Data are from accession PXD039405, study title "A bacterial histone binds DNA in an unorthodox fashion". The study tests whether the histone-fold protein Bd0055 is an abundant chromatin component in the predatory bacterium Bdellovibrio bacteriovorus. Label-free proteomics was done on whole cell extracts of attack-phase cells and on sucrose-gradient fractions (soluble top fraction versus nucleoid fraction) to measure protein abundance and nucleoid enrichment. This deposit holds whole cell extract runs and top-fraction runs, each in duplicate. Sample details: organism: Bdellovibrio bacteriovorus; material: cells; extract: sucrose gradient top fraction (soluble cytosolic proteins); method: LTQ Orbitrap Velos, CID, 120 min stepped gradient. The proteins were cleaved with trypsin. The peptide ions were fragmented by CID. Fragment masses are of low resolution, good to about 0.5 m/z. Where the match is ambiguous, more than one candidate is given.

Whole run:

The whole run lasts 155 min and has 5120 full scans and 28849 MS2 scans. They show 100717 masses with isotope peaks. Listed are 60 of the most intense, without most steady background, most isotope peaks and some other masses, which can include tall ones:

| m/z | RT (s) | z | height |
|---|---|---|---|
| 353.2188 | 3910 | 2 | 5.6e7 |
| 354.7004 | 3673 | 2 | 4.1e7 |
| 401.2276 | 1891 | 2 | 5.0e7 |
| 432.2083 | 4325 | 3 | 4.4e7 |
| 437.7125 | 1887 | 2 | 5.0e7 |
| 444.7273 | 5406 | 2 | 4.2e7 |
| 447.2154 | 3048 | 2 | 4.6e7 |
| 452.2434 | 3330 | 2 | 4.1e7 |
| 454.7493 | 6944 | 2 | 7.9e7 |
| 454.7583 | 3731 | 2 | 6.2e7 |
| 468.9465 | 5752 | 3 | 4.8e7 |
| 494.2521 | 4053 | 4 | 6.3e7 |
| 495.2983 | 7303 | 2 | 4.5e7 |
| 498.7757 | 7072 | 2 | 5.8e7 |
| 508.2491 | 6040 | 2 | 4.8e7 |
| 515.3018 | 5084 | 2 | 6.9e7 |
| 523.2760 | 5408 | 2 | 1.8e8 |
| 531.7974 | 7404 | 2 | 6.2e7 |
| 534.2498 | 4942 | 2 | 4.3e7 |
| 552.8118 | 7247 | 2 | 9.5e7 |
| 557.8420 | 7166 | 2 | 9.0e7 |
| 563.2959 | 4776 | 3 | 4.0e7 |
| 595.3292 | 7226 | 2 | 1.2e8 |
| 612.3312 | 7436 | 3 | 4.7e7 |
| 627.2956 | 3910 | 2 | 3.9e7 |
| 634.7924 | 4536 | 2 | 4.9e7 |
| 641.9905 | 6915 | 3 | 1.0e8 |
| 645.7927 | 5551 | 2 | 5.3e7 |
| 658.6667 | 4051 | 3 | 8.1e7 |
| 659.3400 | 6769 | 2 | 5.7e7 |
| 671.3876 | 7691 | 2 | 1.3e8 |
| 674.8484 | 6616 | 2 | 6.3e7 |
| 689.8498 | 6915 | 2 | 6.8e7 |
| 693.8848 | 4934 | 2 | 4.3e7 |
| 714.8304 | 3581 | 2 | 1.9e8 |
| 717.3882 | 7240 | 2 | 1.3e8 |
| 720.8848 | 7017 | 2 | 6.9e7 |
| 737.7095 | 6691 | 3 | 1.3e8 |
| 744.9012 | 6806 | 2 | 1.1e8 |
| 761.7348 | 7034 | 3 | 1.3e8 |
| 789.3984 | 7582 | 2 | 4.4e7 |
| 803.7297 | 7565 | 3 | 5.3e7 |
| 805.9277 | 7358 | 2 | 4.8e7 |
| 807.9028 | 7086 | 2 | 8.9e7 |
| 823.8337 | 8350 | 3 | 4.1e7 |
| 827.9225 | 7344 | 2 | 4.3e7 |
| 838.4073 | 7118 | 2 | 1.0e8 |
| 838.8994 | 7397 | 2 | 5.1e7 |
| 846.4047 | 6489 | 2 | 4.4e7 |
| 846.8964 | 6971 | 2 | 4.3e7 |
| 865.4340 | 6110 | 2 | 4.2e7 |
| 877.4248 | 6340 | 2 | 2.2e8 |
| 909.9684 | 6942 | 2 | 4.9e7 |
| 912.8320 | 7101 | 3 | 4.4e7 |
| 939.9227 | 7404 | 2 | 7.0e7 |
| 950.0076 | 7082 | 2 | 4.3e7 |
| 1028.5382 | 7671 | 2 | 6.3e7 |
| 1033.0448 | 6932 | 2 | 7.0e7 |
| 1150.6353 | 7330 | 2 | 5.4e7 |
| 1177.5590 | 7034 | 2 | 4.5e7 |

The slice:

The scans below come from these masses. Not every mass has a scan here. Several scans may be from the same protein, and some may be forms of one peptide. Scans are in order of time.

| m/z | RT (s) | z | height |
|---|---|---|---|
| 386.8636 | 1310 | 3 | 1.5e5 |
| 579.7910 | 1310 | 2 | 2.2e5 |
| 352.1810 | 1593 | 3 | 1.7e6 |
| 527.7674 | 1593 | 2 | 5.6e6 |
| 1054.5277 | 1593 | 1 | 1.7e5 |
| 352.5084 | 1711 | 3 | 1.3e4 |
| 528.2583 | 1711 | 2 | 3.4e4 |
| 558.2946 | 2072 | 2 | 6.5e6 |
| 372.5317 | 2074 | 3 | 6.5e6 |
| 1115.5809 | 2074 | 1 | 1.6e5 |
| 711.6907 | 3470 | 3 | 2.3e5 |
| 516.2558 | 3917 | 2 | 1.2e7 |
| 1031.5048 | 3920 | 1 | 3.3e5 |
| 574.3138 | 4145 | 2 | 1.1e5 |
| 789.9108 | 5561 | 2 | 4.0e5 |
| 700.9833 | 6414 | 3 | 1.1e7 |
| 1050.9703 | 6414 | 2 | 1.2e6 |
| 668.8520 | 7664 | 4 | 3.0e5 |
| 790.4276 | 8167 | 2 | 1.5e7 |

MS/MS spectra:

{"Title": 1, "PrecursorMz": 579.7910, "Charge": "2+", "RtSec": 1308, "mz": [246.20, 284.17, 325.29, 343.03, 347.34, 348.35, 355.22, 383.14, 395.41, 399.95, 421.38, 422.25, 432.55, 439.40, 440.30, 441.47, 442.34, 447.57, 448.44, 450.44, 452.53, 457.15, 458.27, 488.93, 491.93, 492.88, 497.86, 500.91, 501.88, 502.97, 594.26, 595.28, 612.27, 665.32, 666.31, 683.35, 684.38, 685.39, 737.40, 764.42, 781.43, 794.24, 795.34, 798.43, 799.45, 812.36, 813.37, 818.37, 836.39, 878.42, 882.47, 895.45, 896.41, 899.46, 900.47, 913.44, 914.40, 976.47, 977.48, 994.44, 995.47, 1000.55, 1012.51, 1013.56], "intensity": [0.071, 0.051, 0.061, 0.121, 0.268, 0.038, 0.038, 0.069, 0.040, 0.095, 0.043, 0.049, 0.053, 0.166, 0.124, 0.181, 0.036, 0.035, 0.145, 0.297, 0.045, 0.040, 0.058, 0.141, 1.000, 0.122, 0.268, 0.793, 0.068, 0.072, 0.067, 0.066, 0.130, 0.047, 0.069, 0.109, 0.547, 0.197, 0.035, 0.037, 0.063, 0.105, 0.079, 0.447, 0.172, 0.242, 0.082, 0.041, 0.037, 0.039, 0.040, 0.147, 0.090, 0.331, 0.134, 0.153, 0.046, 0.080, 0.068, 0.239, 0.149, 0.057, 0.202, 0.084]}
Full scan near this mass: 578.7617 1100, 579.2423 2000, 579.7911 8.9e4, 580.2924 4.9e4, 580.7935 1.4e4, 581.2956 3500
Possible identities: {"TGTTNHAETVK": "99%"}
Source protein: Peptide methionine sulfoxide reductase MsrA (msrA, Q6MP12)
Assigned peaks: 246.20: y2 | 343.03: y6++ or b4-H2O | 347.34: y3 | 399.95: y7++ | 450.44: y8++ | 491.93: y9-H2O++ | 500.91: y9++ | 594.26: b6-H2O | 612.27: b6 | 665.32: b7-H2O | 683.35: b7 | 684.38: y6 | 685.39: y6 isotope | 781.43: y7-NH3 | 798.43: y7 | 799.45: y7 isotope | 812.36: b8 | 813.37: b8 isotope | 882.47: y8-NH3 | 895.45: b9-H2O | 899.46: y8 | 900.47: y8 isotope | 913.44: b9 | 914.40: b9 isotope | 994.44: b10-H2O | 1000.55: y9 | 1012.51: b10 | 1013.56: b10 isotope

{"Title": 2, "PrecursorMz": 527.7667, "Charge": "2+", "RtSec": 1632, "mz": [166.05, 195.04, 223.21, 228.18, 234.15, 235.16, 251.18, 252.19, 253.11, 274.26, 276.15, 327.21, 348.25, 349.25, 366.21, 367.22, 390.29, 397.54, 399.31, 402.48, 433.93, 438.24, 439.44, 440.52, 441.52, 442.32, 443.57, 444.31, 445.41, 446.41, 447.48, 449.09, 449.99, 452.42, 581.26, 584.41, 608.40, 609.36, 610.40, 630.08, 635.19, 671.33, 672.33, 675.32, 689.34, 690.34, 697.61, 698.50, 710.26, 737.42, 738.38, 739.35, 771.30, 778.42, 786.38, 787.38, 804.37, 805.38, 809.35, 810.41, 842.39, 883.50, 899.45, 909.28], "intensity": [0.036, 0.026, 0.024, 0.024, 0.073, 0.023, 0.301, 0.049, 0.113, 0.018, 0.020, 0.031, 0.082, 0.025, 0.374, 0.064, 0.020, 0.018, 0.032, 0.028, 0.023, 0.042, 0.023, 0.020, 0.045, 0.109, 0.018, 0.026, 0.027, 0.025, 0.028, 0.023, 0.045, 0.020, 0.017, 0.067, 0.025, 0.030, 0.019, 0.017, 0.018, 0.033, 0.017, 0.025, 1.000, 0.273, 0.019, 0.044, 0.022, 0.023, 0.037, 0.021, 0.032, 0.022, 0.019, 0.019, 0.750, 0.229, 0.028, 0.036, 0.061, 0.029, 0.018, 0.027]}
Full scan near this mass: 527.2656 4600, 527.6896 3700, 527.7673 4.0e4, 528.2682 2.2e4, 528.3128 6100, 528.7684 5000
Possible identities: {"IHDPTTTNR": "95%"}
Source protein: Peptide methionine sulfoxide reductase MsrA (msrA, Q6MP12)
Assigned peaks: 223.21: a2 | 251.18: b2 | 348.25: b3-H2O | 366.21: b3 | 367.22: b3 isotope | 671.33: y6-H2O | 689.34: y6 | 690.34: y6 isotope | 804.37: y7 | 805.38: y7 isotope

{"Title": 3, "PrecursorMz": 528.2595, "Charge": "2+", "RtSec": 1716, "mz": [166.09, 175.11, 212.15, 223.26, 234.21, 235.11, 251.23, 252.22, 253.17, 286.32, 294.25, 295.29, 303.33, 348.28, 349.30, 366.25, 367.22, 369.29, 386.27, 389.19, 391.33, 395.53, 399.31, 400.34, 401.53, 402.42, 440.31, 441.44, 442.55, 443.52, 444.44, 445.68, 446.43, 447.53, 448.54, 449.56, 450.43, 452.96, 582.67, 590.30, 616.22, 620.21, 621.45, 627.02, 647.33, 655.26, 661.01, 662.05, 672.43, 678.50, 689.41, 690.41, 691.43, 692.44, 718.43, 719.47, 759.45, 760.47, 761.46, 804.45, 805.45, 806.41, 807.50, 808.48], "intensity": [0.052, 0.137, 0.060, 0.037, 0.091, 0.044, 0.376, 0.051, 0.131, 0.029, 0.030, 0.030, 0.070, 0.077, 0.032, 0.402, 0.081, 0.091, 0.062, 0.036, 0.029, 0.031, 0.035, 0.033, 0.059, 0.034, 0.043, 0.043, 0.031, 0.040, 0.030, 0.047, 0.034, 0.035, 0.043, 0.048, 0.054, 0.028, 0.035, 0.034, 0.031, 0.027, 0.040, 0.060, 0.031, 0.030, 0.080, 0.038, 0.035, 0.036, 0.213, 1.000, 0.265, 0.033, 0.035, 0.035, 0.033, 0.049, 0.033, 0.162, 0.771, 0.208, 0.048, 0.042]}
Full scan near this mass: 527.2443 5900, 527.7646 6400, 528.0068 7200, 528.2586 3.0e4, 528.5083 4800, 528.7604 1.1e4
Possible identities: {"IHDPTTTN[+0.9840]R": "95%"}
Source protein: Peptide methionine sulfoxide reductase MsrA (msrA, Q6MP12)
Assigned peaks: 175.11: y1 | 223.26: a2 | 234.21: b2-NH3 | 251.23: b2 | 348.28: b3-H2O | 366.25: b3 | 367.22: b3 isotope | 391.33: y3 | 647.33: b6-H2O | 672.43: y6-H2O | 690.41: y6 | 691.43: y6 isotope | 805.45: y7 | 806.41: y7 isotope

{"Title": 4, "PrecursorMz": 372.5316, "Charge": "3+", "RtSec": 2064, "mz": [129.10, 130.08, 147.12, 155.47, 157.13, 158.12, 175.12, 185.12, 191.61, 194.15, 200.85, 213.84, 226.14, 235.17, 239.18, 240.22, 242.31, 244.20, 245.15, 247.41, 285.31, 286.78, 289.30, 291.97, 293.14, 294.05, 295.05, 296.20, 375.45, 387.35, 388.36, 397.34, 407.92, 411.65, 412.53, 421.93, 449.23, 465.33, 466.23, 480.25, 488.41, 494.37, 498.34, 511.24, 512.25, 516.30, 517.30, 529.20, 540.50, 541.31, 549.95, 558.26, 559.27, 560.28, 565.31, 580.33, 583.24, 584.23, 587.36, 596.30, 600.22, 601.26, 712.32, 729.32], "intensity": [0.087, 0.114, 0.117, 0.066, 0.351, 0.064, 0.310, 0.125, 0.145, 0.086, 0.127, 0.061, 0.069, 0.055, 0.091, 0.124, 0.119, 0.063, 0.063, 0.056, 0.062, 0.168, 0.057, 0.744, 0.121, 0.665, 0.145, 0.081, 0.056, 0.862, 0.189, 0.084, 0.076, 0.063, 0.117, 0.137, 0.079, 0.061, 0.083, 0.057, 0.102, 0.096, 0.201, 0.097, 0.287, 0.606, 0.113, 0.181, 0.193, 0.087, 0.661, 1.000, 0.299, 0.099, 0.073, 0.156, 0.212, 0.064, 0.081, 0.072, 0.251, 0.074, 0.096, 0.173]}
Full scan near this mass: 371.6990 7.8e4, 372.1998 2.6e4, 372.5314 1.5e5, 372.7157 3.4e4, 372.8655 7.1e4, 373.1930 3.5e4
Possible identities: {"QRDEAEIVR": "99%"}
Source protein: Peptide methionine sulfoxide reductase MsrA (msrA, Q6MP12)
Assigned peaks: 157.13: y1-H2O | 175.12: y1 | 194.15: y3++ | 294.05: y5++ | 387.35: y3 | 388.36: y3 isotope | 421.93: b7++ | 494.37: y8++ | 511.24: b4-H2O | 516.30: y4 | 517.30: y4 isotope | 529.20: b4 | 587.36: y5 | 600.22: b5 | 601.26: b5 isotope | 729.32: b6

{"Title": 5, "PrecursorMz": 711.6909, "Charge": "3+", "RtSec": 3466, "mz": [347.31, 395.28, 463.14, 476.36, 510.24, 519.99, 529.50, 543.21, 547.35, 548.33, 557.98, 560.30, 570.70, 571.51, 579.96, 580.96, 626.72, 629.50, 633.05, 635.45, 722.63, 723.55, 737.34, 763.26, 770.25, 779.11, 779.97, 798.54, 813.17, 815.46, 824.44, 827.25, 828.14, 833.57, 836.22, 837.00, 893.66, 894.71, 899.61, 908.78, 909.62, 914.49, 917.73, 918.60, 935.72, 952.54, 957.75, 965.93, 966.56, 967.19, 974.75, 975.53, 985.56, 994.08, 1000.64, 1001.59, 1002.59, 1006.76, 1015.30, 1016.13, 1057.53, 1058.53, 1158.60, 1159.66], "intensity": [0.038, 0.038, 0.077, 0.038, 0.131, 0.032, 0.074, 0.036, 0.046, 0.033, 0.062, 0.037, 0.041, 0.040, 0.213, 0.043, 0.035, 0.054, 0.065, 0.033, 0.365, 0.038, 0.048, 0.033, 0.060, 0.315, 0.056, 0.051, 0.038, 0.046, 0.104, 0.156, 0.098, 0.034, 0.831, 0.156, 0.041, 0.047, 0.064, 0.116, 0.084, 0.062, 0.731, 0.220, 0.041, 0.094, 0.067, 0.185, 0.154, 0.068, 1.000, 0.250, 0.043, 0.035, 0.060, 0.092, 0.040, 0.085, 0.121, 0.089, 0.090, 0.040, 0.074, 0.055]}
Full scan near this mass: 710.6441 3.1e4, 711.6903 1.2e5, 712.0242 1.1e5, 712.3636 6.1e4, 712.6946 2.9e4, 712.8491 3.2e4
Compared with scan 1, this peptide measures about 974.48 Da heavier. Shared peaks include that scan's y3, y7, y8 and y9.
Possible identities: {"NANYNIVK[+58.0055]TGTTNHAETVK": "75%"}
Source protein: Peptide methionine sulfoxide reductase MsrA (msrA, Q6MP12), if the peptide is right
Assigned peaks: 347.31: y3 | 463.14: b4 | 476.36: y4 | 547.35: y5 | 560.30: b5-NH3 | 579.96: y11++ | 722.63: y13++ | 779.11: y14++ | 798.54: y7 | 836.22: y15++ | 899.61: y8 | 917.73: y16++ | 974.75: y17++ | 994.08: b18++ | 1000.64: y9 | 1057.53: y10 | 1158.60: y11 | 1159.66: y11 isotope

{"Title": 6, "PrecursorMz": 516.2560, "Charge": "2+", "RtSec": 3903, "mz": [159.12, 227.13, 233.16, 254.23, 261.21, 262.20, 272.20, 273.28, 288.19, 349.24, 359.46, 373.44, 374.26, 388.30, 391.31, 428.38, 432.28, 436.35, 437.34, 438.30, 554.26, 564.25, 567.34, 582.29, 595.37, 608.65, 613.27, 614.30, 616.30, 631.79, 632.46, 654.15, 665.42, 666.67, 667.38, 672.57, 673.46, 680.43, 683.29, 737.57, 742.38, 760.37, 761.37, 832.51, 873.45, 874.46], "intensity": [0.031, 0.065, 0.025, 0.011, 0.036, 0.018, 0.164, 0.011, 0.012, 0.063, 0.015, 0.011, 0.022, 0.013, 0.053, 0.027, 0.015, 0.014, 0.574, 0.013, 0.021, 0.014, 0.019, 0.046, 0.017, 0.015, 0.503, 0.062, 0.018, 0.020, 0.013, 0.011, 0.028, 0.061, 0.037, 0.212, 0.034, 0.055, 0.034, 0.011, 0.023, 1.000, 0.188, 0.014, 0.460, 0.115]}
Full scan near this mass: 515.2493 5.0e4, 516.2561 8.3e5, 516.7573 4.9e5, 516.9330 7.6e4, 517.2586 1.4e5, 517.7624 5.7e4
Possible identities: {"SAIFYTSDK": "99%"}
Source protein: Peptide methionine sulfoxide reductase MsrA (msrA, Q6MP12)
Assigned peaks: 159.12: b2 | 272.20: b3 | 349.24: y3 | 391.31: a4 | 428.38: y7-H2O++ | 437.34: y7++ | 554.26: a5 | 582.29: b5 | 613.27: y5 | 614.30: y5 isotope | 665.42: b6-H2O | 683.29: b6 | 760.37: y6 | 761.37: y6 isotope | 873.45: y7 | 874.46: y7 isotope

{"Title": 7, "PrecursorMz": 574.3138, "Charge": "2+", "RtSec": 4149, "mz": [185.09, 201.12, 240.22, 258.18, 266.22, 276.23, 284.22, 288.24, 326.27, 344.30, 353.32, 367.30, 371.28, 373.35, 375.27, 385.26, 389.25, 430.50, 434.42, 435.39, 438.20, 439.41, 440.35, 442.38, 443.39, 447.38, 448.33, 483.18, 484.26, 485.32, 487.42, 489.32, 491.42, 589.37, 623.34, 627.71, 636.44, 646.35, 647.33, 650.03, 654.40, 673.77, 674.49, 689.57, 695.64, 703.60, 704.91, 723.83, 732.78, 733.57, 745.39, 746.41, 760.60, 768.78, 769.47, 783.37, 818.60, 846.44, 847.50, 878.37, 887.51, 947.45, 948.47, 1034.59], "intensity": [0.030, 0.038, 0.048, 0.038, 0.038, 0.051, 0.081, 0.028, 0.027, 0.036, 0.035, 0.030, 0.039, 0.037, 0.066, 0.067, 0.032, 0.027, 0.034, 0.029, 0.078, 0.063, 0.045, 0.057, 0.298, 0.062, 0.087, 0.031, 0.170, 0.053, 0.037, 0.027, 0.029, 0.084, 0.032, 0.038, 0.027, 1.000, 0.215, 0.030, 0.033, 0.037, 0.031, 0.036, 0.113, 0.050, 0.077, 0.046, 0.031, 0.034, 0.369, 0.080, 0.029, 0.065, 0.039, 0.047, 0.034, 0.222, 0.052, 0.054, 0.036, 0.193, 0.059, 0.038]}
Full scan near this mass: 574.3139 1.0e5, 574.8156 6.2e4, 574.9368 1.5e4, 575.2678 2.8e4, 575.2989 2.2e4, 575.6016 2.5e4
Possible identities: {"LSTTVGDVVEK": "99%"}
Source protein: Putative mechano-sensitive ion channel (Bd0157, Q6MRD1)
Assigned peaks: 201.12: b2 | 258.18: y2-H2O | 276.23: y2 | 284.22: b3-H2O | 385.26: b4-H2O | 484.26: b5-H2O | 485.32: b5-H2O isotope | 589.37: y5 | 646.35: y6 | 647.33: y6 isotope | 674.49: b7 | 745.39: y7 | 746.41: y7 isotope | 846.44: y8 | 847.50: y8 isotope | 947.45: y9 | 948.47: y9 isotope | 1034.59: y10

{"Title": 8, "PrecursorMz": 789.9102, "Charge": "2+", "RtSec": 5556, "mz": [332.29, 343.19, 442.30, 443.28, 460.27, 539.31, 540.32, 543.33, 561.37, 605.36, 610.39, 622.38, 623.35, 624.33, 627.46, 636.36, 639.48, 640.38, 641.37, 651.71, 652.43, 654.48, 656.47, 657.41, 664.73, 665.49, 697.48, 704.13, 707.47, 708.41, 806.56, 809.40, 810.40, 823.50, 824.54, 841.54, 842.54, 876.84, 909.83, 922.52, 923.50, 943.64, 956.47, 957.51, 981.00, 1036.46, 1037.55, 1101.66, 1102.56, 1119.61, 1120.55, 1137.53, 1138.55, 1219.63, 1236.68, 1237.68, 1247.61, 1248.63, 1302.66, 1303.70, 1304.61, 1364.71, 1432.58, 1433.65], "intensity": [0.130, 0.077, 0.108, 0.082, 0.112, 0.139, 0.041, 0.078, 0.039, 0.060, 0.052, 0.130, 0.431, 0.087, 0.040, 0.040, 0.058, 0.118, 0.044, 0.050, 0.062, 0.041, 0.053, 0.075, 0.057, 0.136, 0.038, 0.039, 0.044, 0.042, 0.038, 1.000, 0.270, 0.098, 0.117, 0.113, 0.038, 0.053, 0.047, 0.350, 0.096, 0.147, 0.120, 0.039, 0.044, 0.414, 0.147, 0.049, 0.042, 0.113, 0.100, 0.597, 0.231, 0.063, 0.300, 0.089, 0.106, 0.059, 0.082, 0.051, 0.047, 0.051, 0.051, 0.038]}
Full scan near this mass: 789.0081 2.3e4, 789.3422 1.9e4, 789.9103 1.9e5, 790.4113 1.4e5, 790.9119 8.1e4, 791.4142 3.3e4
Possible identities: {"TLQVTNLADYQGQK": "99%"}
Source protein: Lipoprotein (Bd2870, Q6MJB1)
Assigned peaks: 332.29: y3 | 343.19: b3 | 442.30: b4 | 460.27: y4 | 543.33: b5 | 605.36: y5-H2O | 623.35: y5 | 624.33: y5 isotope | 639.48: b6-H2O | 640.38: b6-NH3 | 641.37: b6-NH3 isotope | 657.41: b6 | 809.40: y7 | 810.40: y7 isotope | 823.50: b8-H2O | 824.54: b8-NH3 | 841.54: b8 | 842.54: b8 isotope | 922.52: y8 | 923.50: y8 isotope | 956.47: b9 | 957.51: b9 isotope | 1036.46: y9 | 1037.55: y9 isotope | 1101.66: b10-H2O | 1119.61: b10 | 1137.53: y10 | 1138.55: y10 isotope | 1236.68: y11 | 1237.68: y11 isotope | 1247.61: b11 | 1248.63: b11 isotope | 1364.71: y12

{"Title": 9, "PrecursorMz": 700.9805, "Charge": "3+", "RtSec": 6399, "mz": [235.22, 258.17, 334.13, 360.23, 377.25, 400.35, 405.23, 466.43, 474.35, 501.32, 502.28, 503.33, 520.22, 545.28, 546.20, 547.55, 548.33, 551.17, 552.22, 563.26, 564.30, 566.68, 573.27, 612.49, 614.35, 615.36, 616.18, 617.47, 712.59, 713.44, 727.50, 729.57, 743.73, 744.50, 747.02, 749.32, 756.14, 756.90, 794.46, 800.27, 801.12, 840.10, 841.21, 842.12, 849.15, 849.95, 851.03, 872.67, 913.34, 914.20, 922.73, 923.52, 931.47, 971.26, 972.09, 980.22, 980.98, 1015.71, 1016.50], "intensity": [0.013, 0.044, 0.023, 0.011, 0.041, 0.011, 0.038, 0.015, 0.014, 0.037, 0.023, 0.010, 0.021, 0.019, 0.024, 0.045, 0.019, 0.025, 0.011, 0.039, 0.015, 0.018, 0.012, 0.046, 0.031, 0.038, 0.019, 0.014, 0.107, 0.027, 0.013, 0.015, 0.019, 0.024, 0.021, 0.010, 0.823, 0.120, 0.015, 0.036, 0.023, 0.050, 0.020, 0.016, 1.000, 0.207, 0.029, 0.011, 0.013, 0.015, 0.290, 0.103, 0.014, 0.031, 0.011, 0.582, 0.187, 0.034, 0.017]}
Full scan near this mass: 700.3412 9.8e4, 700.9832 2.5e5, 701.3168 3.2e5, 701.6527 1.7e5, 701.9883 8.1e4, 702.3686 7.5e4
Possible identities: {"AADFWSAEEYHQDYLQK": "99%"}
Source protein: Peptide methionine sulfoxide reductase MsrA (msrA, Q6MP12)
Assigned peaks: 377.25: a4 | 405.23: b4 | 551.17: y4 | 552.22: y4 isotope | 563.26: a5 | 612.49: y9++ | 712.59: y11++ | 747.02: y12-H2O++ | 756.14: y12++ | 840.10: y13-H2O++ | 849.15: y13++ | 922.73: y14++ | 980.22: y15++ | 1015.71: y16++

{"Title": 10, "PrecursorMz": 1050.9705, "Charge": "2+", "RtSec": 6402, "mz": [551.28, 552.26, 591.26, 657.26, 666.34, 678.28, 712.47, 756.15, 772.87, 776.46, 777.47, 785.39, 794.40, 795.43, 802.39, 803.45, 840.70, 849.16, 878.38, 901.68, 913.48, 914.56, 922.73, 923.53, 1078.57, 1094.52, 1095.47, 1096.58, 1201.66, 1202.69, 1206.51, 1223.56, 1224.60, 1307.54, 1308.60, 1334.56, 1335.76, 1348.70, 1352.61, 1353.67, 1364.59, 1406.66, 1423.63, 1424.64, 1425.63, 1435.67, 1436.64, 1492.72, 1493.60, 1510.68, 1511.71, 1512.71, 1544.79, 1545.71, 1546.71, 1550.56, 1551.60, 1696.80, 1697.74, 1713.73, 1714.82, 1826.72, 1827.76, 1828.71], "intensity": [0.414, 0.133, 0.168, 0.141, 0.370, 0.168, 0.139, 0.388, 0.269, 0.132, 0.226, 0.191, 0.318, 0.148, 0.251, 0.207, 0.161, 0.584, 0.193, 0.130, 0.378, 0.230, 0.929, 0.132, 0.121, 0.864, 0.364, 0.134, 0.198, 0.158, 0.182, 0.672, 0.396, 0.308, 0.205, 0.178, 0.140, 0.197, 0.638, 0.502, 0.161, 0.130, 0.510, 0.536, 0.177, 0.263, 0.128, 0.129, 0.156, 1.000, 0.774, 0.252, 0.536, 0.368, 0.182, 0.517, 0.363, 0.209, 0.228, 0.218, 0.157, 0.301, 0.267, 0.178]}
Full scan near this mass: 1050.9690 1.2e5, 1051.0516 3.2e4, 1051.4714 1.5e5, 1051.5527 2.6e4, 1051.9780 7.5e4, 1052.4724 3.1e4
The same neutral mass as scan 9, at another charge and at about the same time. The peaks in common include that scan's y4, y11++, y12++, y13++ and y14++.
Possible identities: {"AADFWSAEEYHQDYLQK": "99%"}
Source protein: Peptide methionine sulfoxide reductase MsrA (msrA, Q6MP12)
Assigned peaks: 551.28: y4 | 552.26: y4 isotope | 591.26: b5 | 666.34: y5 | 678.28: b6 | 712.47: y11++ | 756.15: y12++ | 777.47: y6-NH3 | 794.40: y6 | 795.43: y6 isotope | 849.16: y13++ | 878.38: b8 | 913.48: y7-H2O or y14-H2O++ | 922.73: y14++ | 1094.52: y8 | 1095.47: y8 isotope | 1206.51: y9-NH3 | 1223.56: y9 | 1224.60: y9 isotope | 1307.54: b11 | 1308.60: b11 isotope | 1334.56: y10-H2O | 1352.61: y10 | 1353.67: y10 isotope | 1406.66: y11-NH3 | 1423.63: y11 | 1424.64: y11 isotope | 1435.67: b12 | 1436.64: b12 isotope | 1492.72: y12-H2O | 1493.60: y12-NH3 | 1510.68: y12 | 1511.71: y12 isotope | 1550.56: b13 | 1551.60: b13 isotope | 1696.80: y13 | 1697.74: y13 isotope | 1713.73: b14 | 1714.82: b14 isotope | 1826.72: b15 | 1827.76: b15 isotope

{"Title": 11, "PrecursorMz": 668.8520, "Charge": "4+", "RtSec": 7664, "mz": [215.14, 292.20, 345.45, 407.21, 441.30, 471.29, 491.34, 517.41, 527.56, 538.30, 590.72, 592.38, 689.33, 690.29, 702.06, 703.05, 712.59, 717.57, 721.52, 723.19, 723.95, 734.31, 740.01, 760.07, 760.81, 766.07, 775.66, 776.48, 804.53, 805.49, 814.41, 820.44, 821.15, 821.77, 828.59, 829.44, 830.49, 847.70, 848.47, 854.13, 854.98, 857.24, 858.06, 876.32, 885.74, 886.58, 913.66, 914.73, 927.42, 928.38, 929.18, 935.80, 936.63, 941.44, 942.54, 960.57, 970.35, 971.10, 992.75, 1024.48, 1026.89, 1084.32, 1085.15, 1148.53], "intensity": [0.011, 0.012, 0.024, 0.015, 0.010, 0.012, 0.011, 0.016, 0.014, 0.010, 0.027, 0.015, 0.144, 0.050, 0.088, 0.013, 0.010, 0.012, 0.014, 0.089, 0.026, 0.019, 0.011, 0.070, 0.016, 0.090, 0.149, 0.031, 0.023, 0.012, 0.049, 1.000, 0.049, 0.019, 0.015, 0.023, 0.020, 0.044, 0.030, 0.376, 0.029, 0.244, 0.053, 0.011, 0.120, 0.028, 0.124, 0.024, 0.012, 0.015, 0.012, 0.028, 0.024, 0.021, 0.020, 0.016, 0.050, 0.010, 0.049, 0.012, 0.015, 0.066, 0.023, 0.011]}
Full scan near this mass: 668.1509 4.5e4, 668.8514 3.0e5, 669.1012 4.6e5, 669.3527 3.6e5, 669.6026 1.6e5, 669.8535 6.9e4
Possible identities: {"ITYQDLLLYFYK[+57.0215]IHDPTTTNR": "70%"}
Source protein: Peptide methionine sulfoxide reductase MsrA (msrA, Q6MP12), if the peptide is right
Assigned peaks: 345.45: y6++ | 689.33: y6 | 690.29: y6 isotope | 702.06: y11++ | 723.19: y17+++ | 766.07: y18+++ | 775.66: y12++ | 804.53: y7 | 805.49: y7 isotope | 820.44: y19+++ | 829.44: b7-H2O | 854.13: y20+++ | 857.24: y13++ | 913.66: y14++ | 941.44: y8 | 970.35: y15++ | 992.75: b15++ | 1084.32: y17++

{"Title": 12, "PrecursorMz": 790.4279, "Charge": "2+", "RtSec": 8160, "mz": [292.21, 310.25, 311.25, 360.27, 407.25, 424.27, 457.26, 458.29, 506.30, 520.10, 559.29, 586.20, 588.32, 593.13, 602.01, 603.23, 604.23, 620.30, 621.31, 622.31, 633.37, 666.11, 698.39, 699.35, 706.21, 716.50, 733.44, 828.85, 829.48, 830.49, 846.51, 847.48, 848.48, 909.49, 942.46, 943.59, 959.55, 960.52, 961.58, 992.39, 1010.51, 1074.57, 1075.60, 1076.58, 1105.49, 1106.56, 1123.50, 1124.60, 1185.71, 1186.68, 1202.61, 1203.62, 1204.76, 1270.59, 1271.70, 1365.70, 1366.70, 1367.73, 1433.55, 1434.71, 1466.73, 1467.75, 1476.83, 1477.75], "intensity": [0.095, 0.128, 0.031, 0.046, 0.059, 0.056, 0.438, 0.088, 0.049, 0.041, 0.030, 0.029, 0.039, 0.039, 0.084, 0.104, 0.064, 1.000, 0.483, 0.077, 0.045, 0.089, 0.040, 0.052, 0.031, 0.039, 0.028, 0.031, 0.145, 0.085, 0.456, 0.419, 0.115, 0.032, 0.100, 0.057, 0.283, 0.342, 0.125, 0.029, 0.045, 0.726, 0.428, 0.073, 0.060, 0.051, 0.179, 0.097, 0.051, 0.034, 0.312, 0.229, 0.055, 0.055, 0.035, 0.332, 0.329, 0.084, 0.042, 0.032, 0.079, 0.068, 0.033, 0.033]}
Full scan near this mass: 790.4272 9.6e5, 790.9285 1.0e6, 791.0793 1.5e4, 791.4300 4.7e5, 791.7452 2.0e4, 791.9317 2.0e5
Possible identities: {"ITYQDLLLYFYK": "99%"}
Source protein: Peptide methionine sulfoxide reductase MsrA (msrA, Q6MP12)
Assigned peaks: 292.21: y2-H2O | 310.25: y2 | 360.27: b3-H2O | 457.26: y3 | 458.29: y3 isotope | 506.30: b4 | 602.01: y9++ | 603.23: b5-H2O or y4-NH3 | 620.30: y4 | 733.44: y5 | 829.48: b7-H2O or y6-NH3 | 846.51: y6 | 942.46: b8-H2O or y7-NH3 | 959.55: y7 | 960.52: b8 | 961.58: b8 isotope | 1074.57: y8 | 1075.60: y8 isotope | 1105.49: b9-H2O | 1123.50: b9 | 1124.60: b9 isotope | 1185.71: y9-NH3 | 1186.68: y9-NH3 isotope | 1202.61: y9 | 1203.62: y9 isotope | 1270.59: b10 | 1271.70: b10 isotope | 1365.70: y10 | 1366.70: y10 isotope | 1466.73: y11 | 1467.75: y11 isotope

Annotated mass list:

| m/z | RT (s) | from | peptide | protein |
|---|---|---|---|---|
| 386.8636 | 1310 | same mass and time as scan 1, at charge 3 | TGTTNHAETVK | msrA |
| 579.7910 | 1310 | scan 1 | TGTTNHAETVK | msrA |
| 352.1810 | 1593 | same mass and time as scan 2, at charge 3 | IHDPTTTNR | msrA |
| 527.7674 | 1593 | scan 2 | IHDPTTTNR | msrA |
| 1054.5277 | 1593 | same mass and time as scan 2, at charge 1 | IHDPTTTNR | msrA |
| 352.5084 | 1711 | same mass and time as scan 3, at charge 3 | IHDPTTTN[+0.9840]R | msrA |
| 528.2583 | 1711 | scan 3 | IHDPTTTN[+0.9840]R | msrA |
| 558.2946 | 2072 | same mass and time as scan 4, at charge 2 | QRDEAEIVR | msrA |
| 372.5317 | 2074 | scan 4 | QRDEAEIVR | msrA |
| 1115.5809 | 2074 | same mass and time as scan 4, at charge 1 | QRDEAEIVR | msrA |
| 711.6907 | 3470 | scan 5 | NANYNIVK[+58.0055]TGTTNHAETVK (uncertain) | msrA, if the peptide is right |
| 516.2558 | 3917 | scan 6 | SAIFYTSDK | msrA |
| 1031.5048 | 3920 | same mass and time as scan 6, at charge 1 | SAIFYTSDK | msrA |
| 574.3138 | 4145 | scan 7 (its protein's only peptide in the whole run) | LSTTVGDVVEK | Putative mechano-sensitive ion channel (Q6MRD1) (rests on one peptide) |
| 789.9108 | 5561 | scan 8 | TLQVTNLADYQGQK | Lipoprotein (Q6MJB1) |
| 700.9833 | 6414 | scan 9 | AADFWSAEEYHQDYLQK | msrA |
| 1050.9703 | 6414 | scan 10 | AADFWSAEEYHQDYLQK | msrA |
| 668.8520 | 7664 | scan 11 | ITYQDLLLYFYK[+57.0215]IHDPTTTNR (uncertain) | msrA, if the peptide is right |
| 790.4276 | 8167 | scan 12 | ITYQDLLLYFYK | msrA |

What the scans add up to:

- Scans 1, 2, 3, 4, 6, 9, 10 and 12: 6 peptides of Peptide methionine sulfoxide reductase MsrA (msrA, Q6MP12). These scans cover residues 81-91, 99-119, 130-147 and 167-183 of its 200 residues. Scans 5 and 11 may belong here too.